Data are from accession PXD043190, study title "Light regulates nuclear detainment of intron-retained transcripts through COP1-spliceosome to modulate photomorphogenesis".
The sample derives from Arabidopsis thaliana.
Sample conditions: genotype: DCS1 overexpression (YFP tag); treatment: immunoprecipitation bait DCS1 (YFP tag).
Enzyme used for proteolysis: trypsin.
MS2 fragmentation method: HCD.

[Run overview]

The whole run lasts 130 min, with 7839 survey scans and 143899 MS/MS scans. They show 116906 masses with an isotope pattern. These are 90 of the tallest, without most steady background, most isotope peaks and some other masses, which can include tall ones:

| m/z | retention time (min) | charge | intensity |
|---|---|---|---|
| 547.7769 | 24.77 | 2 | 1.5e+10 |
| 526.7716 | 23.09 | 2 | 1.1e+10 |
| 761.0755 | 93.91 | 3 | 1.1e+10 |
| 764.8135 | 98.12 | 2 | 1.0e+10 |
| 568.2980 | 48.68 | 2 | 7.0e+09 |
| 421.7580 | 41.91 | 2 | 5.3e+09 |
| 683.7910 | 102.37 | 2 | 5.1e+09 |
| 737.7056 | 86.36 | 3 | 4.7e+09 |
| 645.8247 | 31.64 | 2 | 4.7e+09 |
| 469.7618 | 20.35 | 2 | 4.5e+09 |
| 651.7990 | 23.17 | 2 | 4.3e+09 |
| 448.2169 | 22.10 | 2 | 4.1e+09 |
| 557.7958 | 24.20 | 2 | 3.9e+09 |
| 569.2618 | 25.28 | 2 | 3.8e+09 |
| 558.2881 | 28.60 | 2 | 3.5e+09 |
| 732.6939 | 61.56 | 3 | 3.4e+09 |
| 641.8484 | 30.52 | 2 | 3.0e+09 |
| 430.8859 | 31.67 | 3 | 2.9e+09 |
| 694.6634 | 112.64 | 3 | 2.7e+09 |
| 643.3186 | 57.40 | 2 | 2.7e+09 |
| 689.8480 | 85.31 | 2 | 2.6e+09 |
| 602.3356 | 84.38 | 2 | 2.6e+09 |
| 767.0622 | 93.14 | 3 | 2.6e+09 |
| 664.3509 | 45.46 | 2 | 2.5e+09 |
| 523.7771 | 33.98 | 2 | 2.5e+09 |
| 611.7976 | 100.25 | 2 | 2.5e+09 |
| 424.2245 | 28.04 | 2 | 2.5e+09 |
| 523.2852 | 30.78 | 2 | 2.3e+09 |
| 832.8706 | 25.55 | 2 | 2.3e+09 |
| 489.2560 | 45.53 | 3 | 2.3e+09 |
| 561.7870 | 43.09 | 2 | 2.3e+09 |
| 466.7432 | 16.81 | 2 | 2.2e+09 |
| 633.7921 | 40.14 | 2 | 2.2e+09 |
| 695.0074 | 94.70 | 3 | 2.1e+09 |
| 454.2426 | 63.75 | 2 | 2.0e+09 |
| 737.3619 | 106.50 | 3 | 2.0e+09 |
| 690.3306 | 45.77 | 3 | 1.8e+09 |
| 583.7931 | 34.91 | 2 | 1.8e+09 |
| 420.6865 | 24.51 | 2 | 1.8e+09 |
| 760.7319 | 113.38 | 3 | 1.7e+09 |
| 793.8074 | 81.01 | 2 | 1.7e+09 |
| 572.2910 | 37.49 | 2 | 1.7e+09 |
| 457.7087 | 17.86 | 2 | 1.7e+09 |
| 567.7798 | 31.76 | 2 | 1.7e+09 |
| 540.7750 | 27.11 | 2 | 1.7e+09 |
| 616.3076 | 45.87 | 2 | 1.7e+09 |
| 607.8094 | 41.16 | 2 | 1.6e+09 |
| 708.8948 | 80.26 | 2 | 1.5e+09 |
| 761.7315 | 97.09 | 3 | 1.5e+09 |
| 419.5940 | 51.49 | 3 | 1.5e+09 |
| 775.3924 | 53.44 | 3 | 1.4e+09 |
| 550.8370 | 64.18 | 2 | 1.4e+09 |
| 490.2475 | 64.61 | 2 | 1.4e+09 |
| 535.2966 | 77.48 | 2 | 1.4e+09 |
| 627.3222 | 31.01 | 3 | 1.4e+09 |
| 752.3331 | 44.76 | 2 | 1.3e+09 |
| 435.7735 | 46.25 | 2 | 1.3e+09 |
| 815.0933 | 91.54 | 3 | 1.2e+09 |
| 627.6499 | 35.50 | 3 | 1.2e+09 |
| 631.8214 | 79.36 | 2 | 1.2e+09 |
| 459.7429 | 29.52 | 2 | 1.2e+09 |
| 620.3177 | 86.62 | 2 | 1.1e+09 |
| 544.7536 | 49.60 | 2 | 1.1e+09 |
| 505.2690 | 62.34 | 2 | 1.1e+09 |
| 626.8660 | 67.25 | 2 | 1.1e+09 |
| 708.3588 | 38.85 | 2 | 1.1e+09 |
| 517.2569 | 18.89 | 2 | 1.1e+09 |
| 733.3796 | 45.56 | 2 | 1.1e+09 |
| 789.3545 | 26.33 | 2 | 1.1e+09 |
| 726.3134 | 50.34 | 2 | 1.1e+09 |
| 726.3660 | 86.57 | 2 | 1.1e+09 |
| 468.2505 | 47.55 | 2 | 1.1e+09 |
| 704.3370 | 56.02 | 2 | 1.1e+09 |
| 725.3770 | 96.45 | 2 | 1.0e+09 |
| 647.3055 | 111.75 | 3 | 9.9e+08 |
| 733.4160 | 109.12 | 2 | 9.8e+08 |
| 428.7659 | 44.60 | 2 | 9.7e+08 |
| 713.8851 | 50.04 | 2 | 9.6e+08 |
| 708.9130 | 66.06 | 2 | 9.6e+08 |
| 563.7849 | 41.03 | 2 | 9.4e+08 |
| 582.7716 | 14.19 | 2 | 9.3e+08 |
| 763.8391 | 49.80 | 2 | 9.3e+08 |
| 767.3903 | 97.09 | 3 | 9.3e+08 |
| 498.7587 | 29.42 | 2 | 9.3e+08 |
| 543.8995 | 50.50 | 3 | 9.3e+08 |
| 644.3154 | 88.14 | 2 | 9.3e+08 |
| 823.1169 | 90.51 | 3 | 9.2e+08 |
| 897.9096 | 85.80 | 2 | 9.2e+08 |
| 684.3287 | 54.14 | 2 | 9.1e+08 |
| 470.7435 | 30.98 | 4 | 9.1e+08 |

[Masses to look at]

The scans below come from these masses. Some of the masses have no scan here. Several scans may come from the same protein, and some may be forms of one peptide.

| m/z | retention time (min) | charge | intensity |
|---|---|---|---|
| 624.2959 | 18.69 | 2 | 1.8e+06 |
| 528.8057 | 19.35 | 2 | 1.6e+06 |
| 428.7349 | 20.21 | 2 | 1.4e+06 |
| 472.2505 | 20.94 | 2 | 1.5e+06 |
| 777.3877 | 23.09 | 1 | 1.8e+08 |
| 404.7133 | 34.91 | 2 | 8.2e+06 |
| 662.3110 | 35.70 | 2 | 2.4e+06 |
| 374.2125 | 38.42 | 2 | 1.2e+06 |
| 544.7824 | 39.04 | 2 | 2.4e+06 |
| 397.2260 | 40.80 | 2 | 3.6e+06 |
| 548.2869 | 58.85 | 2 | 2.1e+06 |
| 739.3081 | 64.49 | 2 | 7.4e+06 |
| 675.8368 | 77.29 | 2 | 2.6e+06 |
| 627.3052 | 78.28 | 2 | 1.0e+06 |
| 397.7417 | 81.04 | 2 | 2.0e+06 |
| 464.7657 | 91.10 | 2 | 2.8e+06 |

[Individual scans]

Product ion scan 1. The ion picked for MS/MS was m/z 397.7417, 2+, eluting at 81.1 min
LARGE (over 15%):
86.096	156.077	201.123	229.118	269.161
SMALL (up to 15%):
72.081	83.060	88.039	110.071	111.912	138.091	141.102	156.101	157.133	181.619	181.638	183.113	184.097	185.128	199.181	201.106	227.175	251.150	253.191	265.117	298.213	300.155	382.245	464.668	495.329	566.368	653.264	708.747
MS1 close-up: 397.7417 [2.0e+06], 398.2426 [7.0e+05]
Annotation: 86.096 [imm(L/I)] | 88.039 [a1+] | 110.071 [imm(H)] | 156.077 [y1+] | 157.133 [internal-LA-CO] | 185.128 [internal-LA] | 199.181 [internal-LI-CO] | 201.123 [a2+] | 227.175 [internal-LI] | 229.118 [b2+] | 251.150 [y2-H2O+] | 269.161 [y2+] | 298.213 [internal-LAL] | 300.155 [b3+] | 382.245 [y3+] | 495.329 [y4+] | 566.368 [y5+]
First choice: DLALIIH
Match probability: 50%
Next best: DLALLIH (prob. 50%)
The sequence fits with Ile and with Leu.

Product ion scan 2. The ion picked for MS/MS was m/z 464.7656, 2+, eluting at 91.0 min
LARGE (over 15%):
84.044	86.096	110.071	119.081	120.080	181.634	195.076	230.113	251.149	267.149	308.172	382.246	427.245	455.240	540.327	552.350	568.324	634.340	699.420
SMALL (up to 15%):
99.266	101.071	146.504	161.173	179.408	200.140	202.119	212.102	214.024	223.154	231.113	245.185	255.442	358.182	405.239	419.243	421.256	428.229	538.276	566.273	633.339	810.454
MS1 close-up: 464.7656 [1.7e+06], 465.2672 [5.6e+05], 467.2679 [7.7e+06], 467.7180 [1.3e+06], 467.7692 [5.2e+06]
Annotation: 84.044 [imm(Q-NH3)] | 86.096 [imm(L/I)] | 101.071 [imm(Q)] | 110.071 [imm(H)] | 120.080 [imm(F)] | 202.119 [a2+] | 212.102 [b2-H2O+] | 230.113 [b2+] | 245.185 [y2+] | 308.172 [internal-GLH] | 382.246 [y3+] | 421.256 [internal-GLHL] | 455.240 [internal-FGLH] | 552.350 [y5+] | 699.420 [y6+] | 810.454 [y7-NH3+]
First choice: TQFGLHLL
Match probability: 95%

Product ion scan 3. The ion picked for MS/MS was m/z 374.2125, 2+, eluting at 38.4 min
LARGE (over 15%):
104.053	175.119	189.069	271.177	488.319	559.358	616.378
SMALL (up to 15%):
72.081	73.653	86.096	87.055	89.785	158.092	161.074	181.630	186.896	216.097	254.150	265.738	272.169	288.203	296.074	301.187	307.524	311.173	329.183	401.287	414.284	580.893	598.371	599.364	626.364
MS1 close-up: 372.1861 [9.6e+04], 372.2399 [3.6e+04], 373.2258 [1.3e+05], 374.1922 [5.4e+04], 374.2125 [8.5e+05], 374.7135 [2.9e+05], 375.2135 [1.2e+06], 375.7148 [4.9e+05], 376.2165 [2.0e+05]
Annotation: 86.096 [imm(L/I)] | 104.053 [imm(M)] | 158.092 [y1-NH3+] | 161.074 [a2+] | 175.119 [y1+] | 189.069 [b2+] | 216.097 [internal-GAS] | 271.177 [y2-NH3+] | 288.203 [y2+] | 329.183 [internal-GASL] | 401.287 [y3+] | 488.319 [y4+] | 559.358 [y5+] | 598.371 [y6-H2O+] | 616.378 [y6+]
First choice: MGASLLR
Match probability: 50%
Next best: MGASILR (prob. 50%)
The sequence fits with Ile and with Leu.

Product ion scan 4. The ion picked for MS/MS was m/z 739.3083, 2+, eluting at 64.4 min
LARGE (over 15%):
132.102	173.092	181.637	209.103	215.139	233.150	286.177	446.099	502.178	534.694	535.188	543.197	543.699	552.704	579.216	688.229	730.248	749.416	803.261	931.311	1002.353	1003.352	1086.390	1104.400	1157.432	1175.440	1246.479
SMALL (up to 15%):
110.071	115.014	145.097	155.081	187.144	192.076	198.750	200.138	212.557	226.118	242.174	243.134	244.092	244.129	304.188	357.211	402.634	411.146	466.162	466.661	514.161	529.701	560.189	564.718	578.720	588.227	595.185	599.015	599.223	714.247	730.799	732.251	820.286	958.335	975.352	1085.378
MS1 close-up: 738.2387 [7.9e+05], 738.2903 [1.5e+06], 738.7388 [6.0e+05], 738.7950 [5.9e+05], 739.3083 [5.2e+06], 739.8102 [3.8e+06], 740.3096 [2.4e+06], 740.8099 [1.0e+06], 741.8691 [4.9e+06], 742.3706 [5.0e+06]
Annotation: none made
First choice: no reliable match

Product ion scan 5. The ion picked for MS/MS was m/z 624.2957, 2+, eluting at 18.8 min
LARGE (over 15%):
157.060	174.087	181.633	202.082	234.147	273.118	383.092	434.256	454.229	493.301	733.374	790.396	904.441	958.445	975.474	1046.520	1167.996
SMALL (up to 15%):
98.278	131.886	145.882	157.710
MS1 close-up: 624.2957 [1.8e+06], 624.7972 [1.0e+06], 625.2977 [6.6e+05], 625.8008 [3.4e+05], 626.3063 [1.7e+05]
Annotation: 174.087 [a2+] | 202.082 [b2+] | 234.147 [y2+] | 273.118 [b3+] | 434.256 [y4+] | 733.374 [y7+] | 790.396 [y8+] | 904.441 [y9+] | 958.445 [y10-NH3+] | 975.474 [y10+] | 1046.520 [y11+]
First choice: NSAANGPSDSLSK
Match probability: 99%

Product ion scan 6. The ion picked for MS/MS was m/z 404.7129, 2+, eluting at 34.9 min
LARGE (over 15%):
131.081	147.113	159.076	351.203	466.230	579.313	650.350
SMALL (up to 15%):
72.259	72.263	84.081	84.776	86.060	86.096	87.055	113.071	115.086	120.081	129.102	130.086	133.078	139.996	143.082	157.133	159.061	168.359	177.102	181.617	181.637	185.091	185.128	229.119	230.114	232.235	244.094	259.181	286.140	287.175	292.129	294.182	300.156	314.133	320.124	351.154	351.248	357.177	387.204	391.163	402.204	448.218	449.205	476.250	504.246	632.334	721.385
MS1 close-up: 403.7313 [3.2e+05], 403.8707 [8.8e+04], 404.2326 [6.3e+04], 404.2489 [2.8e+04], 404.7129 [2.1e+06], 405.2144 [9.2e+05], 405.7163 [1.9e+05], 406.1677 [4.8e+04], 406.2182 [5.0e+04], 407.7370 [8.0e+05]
Annotation: 84.081 [imm(K-NH3)] | 86.096 [imm(L/I)] | 115.086 [internal-AA-CO] | 120.081 [imm(F)] | 129.102 [y1-H2O+] | 130.086 [y1-NH3+] | 131.081 [a2+] | 143.082 [internal-AA] | 147.113 [y1+] | 157.133 [internal-AL-CO] | 159.076 [b2+] | 185.128 [internal-AL] | 229.119 [internal-LD] | 230.114 [b3+] | 286.140 [internal-LDG] | 294.182 [y2+] | 300.156 [internal-ALD] | 320.124 [internal-DGF] | 351.203 [y3+] | 357.177 [internal-ALDG] | 448.218 [y4-H2O+] | 449.205 [y4-NH3+] | 466.230 [y4+] | 579.313 [y5+] | 632.334 [y6-H2O+] | 650.350 [y6+] | 721.385 [y7+]
First choice: SAALDGFK
Match probability: 99%

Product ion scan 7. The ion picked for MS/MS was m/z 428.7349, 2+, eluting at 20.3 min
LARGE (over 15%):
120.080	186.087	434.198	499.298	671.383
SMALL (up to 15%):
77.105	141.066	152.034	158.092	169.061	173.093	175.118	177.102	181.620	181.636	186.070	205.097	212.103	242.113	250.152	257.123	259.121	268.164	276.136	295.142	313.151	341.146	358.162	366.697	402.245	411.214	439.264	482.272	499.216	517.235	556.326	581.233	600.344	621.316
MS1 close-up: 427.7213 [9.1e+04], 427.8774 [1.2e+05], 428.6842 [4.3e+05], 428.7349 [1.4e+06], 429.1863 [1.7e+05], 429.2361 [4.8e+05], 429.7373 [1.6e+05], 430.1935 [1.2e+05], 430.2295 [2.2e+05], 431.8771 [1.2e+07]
Annotation: 158.092 [a2+] | 169.061 [b2-NH3+] | 173.093 [internal-AT] | 175.118 [y1+] | 186.087 [b2+] | 250.152 [y5++] | 257.123 [b3+] | 268.164 [internal-PGL] | 341.146 [b4-NH3+] | 402.245 [y4+] | 482.272 [y5-NH3+] | 499.298 [y5+] | 600.344 [y6+] | 671.383 [y7+]
First choice: ANATPGLGR
Match probability: 99%

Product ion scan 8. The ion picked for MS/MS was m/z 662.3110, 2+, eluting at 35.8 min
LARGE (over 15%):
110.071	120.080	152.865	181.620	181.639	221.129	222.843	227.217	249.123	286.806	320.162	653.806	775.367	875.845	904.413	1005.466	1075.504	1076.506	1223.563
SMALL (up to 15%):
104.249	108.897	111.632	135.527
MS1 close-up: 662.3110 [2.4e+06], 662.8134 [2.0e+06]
Annotation: none made
First choice: no reliable match

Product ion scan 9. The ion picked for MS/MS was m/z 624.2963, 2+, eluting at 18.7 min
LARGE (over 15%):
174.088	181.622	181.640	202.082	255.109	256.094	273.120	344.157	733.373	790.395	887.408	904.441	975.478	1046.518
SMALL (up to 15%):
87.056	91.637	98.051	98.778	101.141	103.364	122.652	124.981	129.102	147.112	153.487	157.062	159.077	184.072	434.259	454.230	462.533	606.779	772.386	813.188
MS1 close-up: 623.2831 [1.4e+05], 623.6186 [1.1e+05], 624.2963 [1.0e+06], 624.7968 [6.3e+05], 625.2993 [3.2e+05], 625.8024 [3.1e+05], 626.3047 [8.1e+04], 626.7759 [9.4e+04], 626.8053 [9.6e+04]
The same precursor as scan 5 and at about the same time. Shared peaks include that scan's b2+, b3+, y4+, y7+, y8+, y9+, y10+ and y11+.
Annotation: 87.056 [a1+] | 129.102 [y1-H2O+] | 147.112 [y1+] | 159.077 [internal-SA] | 174.088 [a2+] | 184.072 [b2-H2O+] | 202.082 [b2+] | 255.109 [b3-H2O+] | 256.094 [b3-NH3+] | 273.120 [b3+] | 344.157 [b4+] | 434.259 [y4+] | 733.373 [y7+] | 772.386 [y8-H2O+] | 790.395 [y8+] | 887.408 [y9-NH3+] | 904.441 [y9+] | 975.478 [y10+] | 1046.518 [y11+]
First choice: NSAANGPSDSLSK
Match probability: 99%

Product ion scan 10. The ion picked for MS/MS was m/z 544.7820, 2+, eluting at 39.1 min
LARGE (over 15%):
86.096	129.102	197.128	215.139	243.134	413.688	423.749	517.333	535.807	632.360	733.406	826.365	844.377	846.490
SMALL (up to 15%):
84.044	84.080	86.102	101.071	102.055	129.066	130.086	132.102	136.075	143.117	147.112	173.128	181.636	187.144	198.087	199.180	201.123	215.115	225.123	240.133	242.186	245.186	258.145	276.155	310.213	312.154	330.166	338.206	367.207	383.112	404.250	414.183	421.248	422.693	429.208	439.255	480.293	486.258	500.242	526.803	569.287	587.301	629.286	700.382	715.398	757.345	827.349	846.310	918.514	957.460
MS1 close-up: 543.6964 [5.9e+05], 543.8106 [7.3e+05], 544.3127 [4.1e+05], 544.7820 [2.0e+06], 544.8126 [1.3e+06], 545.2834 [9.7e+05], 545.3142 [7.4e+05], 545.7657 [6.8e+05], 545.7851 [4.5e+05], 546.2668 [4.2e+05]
Annotation: 84.044 [imm(E-H2O)] | 84.080 [imm(K-NH3)] | 86.096 [imm(L/I)] | 101.071 [imm(Q)] | 102.055 [imm(E)] | 132.102 [y1+] | 245.186 [y2+] | 413.688 [b8-H2O++] | 414.183 [b8-NH3++] | 422.693 [b8++] | 429.208 [b4+] | 500.242 [b5+] | 629.286 [b6+] | 757.345 [b7+] | 826.365 [b8-H2O+] | 827.349 [b8-NH3+] | 844.377 [b8+] | 957.460 [b9+]
First choice: KGQDAEQSLL
Match probability: 99%

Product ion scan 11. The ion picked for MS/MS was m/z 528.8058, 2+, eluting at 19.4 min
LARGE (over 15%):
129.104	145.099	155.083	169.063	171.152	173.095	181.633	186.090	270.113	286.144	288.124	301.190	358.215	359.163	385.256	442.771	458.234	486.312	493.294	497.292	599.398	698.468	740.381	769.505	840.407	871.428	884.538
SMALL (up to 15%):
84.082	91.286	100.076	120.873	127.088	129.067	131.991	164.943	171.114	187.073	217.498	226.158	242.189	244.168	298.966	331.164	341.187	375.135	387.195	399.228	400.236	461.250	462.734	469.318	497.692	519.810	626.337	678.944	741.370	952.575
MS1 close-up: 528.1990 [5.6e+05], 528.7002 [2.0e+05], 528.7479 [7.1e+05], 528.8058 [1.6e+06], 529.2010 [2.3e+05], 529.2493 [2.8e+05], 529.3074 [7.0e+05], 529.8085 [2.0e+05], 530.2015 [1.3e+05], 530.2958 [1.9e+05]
Annotation: 84.082 [imm(K-NH3)] | 129.104 [y1-H2O+] | 145.099 [a2+] | 155.083 [b2-H2O+] | 173.095 [b2+] | 187.073 [internal-DA] | 242.189 [internal-IK] | 270.113 [b3-H2O+] | 286.144 [internal-DAV] | 288.124 [b3+] | 301.190 [y3+] | 341.187 [y4-NH3+] | 358.215 [y4+] | 359.163 [b4+] | 385.256 [y8++] | 387.195 [internal-TDAV] | 399.228 [internal-DAVI] | 442.771 [y9++] | 458.234 [b5+] | 486.312 [y5+] | 493.294 [y10++] | 519.810 [p-H2O++] | 599.398 [y6+] | 698.468 [y7+] | 769.505 [y8+] | 884.538 [y9+]
First choice: ATDAVIKGPGK
Match probability: 99%

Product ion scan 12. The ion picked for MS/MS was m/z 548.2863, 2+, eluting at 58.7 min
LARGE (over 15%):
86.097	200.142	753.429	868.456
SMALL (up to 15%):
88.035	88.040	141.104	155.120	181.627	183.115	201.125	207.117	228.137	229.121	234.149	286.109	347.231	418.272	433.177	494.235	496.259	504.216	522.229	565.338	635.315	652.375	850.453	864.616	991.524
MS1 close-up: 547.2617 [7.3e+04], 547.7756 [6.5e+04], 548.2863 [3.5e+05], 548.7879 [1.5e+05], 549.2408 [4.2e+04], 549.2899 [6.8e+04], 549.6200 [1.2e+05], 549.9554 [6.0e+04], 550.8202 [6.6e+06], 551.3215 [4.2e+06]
Annotation: 86.097 [imm(L/I)] | 88.040 [imm(D)] | 183.115 [internal-IS-H2O] | 200.142 [a2+] | 201.125 [internal-IS] | 228.137 [b2+] | 229.121 [internal-ID] | 234.149 [y2+] | 347.231 [y3+] | 418.272 [y4+] | 565.338 [y5+] | 652.375 [y6+] | 753.429 [y7+] | 850.453 [y8-H2O+] | 868.456 [y8+]
First choice: NIDTSFAISK
Match probability: 99%

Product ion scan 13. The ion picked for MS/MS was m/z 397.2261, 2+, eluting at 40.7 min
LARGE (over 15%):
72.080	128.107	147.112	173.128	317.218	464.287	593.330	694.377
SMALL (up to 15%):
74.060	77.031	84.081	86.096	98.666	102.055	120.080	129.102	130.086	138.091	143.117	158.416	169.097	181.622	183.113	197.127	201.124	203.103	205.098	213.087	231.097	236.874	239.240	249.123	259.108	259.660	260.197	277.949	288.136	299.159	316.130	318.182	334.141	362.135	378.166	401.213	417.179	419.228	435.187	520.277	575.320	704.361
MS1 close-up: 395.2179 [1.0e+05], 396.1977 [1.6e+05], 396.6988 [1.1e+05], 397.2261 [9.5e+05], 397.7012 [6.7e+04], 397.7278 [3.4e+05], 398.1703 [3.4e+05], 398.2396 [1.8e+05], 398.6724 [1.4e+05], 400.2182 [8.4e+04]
Annotation: 72.080 [imm(V)] | 74.060 [imm(T)] | 84.081 [imm(K-NH3)] | 86.096 [imm(L/I)] | 102.055 [imm(E)] | 120.080 [imm(F)] | 129.102 [y1-H2O+] | 130.086 [y1-NH3+] | 147.112 [y1+] | 173.128 [a2+] | 183.113 [b2-H2O+] | 201.124 [b2+] | 203.103 [internal-TE-CO] | 205.098 [internal-FG] | 213.087 [internal-TE-H2O] | 231.097 [internal-TE] | 260.197 [y2+] | 316.130 [internal-EFG-H2O] | 317.218 [y3+] | 318.182 [internal-FGL] | 334.141 [internal-EFG] | 378.166 [internal-TEF] | 435.187 [internal-TEFG] | 464.287 [y4+] | 575.320 [y5-H2O+] | 593.330 [y5+] | 694.377 [y6+]
First choice: VTEFGLK
Match probability: 98%

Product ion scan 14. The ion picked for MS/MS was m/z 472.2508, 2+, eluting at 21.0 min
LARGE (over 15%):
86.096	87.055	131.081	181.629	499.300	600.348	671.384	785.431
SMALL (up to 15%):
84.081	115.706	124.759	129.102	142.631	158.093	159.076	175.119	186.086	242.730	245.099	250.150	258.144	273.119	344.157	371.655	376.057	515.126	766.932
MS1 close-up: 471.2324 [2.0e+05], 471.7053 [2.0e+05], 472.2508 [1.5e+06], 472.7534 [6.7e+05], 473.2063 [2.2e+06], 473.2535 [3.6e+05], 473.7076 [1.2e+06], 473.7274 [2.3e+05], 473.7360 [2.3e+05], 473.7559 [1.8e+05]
Compared with scan 7, this peptide measures about 87.03 Da heavier. Shared peaks include scan 7's y1+, y5+, y5++, y6+ and y7+. Shifted by that mass: scan 7's b2+ to 273.119 (b3+ here), b3+ to 344.157 (b4+ here).
Annotation: 86.096 [imm(L/I)] | 87.055 [imm(N)] | 131.081 [a2+] | 158.093 [y1-NH3+] | 159.076 [b2+] | 175.119 [y1+] | 186.086 [internal-AN] | 250.150 [y5++] | 273.119 [b3+] | 344.157 [b4+] | 499.300 [y5+] | 600.348 [y6+] | 671.384 [y7+] | 785.431 [y8+]
First choice: SANATPGLGR
Match probability: 99%

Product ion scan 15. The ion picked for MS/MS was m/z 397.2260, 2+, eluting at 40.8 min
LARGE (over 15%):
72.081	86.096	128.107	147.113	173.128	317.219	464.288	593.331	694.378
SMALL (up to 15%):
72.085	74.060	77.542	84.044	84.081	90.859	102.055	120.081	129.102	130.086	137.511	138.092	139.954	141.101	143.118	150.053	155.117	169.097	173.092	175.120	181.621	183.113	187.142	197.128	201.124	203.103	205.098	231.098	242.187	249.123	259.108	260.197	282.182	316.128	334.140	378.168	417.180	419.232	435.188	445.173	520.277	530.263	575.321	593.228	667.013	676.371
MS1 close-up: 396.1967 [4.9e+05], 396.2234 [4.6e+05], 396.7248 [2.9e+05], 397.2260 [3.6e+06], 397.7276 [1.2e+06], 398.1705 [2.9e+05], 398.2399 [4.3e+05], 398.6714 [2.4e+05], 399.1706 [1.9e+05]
Same precursor as scan 13 and at about the same time. Shared peaks include scan 13's b2+, y1+, y2+, y3+, y4+, y5+ and y6+.
Annotation: 72.081 [imm(V)] | 74.060 [imm(T)] | 84.044 [imm(E-H2O)] | 84.081 [imm(K-NH3)] | 86.096 [imm(L/I)] | 102.055 [imm(E)] | 120.081 [imm(F)] | 129.102 [y1-H2O+] | 130.086 [y1-NH3+] | 147.113 [y1+] | 173.128 [a2+] | 183.113 [b2-H2O+] | 201.124 [b2+] | 203.103 [internal-TE-CO] | 205.098 [internal-FG] | 231.098 [internal-TE] | 242.187 [y2-H2O+] | 260.197 [y2+] | 316.128 [internal-EFG-H2O] | 317.219 [y3+] | 334.140 [internal-EFG] | 378.168 [internal-TEF] | 435.188 [internal-TEFG] | 464.288 [y4+] | 575.321 [y5-H2O+] | 593.331 [y5+] | 676.371 [y6-H2O+] | 694.378 [y6+]
First choice: VTEFGLK
Match probability: 98%

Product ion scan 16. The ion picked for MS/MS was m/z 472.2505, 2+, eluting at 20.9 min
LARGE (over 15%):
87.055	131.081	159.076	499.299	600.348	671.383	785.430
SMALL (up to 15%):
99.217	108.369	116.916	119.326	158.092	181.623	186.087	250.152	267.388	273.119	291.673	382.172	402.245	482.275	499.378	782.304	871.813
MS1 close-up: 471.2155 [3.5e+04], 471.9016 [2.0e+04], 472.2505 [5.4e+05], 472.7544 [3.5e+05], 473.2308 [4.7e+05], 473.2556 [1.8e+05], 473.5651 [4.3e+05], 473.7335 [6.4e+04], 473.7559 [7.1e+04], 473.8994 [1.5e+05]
The same precursor as scan 14 and at about the same time. Recurring here: that scan's b2+, b3+, y5+, y5++, y6+, y7+ and y8+.
Annotation: 87.055 [imm(N)] | 131.081 [a2+] | 158.092 [y1-NH3+] | 159.076 [b2+] | 186.087 [internal-AN] | 250.152 [y5++] | 273.119 [b3+] | 291.673 [y6-H2O++] | 402.245 [y4+] | 482.275 [y5-NH3+] | 499.299 [y5+] | 600.348 [y6+] | 671.383 [y7+] | 785.430 [y8+]
First choice: SANATPGLGR
Match probability: 99%

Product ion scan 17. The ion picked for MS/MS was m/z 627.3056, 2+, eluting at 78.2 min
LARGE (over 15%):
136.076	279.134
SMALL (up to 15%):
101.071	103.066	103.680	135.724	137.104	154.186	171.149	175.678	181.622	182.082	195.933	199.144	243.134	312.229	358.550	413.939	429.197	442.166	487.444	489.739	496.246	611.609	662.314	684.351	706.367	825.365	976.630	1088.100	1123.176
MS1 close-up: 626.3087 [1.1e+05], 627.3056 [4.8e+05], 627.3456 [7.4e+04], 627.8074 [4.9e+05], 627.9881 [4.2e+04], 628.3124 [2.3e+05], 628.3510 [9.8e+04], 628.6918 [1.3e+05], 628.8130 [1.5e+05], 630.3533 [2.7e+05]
Annotation: 101.071 [imm(Q)] | 136.076 [imm(Y)] | 171.149 [a2+] | 182.082 [y1+] | 199.144 [b2+] | 243.134 [internal-LE] | 279.134 [y2+] | 312.229 [b3+] | 429.197 [internal-LEAD] | 684.351 [b7+]
First choice: VVLEADGYQPY
Match probability: 99%

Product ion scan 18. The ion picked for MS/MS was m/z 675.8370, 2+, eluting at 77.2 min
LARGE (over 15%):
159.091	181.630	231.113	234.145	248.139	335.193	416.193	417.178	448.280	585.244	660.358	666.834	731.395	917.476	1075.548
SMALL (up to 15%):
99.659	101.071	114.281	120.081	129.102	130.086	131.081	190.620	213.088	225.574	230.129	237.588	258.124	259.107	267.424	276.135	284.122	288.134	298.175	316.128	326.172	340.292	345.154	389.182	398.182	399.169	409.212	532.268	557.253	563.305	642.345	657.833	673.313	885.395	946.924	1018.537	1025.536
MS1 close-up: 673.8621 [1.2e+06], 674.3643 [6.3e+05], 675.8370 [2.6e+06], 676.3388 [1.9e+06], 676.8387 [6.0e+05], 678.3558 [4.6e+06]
Annotation: 101.071 [a1+] | 120.081 [imm(F)] | 129.102 [y1-H2O+] | 130.086 [y1-NH3+] | 159.091 [imm(W)] | 213.088 [internal-PD] | 234.145 [y2+] | 248.139 [a2+] | 258.124 [b2-H2O+] | 259.107 [b2-NH3+] | 276.135 [b2+] | 284.122 [internal-APD] | 288.134 [internal-TW] | 316.128 [b3-NH3+] | 326.172 [internal-PDI] | 335.193 [y3+] | 345.154 [internal-GTW] | 416.193 [b4-H2O+] | 417.178 [b4-NH3+] | 448.280 [y4+] | 563.305 [y5+] | 642.345 [y6-H2O+] | 660.358 [y6+] | 666.834 [p-H2O++] | 673.313 [b6-H2O+] | 731.395 [y7+] | 885.395 [b8-H2O+] | 917.476 [y8+] | 1075.548 [y10+]
First choice: QFGTWAPDITSK
Match probability: 99%

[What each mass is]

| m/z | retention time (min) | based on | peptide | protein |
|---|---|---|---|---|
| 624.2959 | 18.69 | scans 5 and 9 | NSAANGPSDSLSK | DRP2A |
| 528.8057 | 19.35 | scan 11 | ATDAVIKGPGK | CICDH |
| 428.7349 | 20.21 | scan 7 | ANATPGLGR | DRP2A (or a close relative) |
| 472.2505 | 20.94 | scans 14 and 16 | SANATPGLGR | DRP2A (or a close relative) |
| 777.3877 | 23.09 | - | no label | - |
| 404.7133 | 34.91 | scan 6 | SAALDGFK | DRP2A (or a close relative) |
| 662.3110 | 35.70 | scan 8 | no label | - |
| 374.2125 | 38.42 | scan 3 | MGASLLR (I or L uncertain) | PER67 (or a close relative) |
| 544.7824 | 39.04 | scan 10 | KGQDAEQSLL | DRP2A (or a close relative) |
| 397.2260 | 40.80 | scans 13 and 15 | VTEFGLK | CICDH |
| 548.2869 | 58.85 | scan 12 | NIDTSFAISK | PER67 |
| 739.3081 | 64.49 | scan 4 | no label | - |
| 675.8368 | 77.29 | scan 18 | QFGTWAPDITSK | At5g19370 |
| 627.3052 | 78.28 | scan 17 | VVLEADGYQPY | DRP2A |
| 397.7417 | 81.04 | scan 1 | DLALIIH (I or L uncertain) | CICDH (or a close relative) |
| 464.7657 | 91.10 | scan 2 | TQFGLHLL | At5g19370 |

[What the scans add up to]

- Scans 1, 11, 13 and 15: 3 peptides of Cytosolic isocitrate dehydrogenase [NADP] (CICDH, Q9SRZ6). These scans cover residues 85-91, 143-153 and 375-381 of its 410 residues. 1 of the peptides could also come from a close relative.
- Scans 2 and 18: 2 peptides of Rhodanese-like/PpiC domain-containing protein 12, chloroplastic (At5g19370, Q93WI0). These scans cover residues 172-179 and 235-246 of its 299 residues.
- Scans 3 and 12: 2 peptides of Peroxidase 67 (PER67, Q9LVL2). These scans cover residues 51-57 and 208-217 of its 316 residues. 1 of the peptides could also come from a close relative.
- Scans 5, 6, 7, 9, 10, 14, 16 and 17: 6 peptides of Dynamin-2A (DRP2A, Q9SE83). These scans cover residues 392-402, 443-452, 465-472, 519-528 and 854-866 of its 914 residues. 4 of the peptides could also come from a close relative.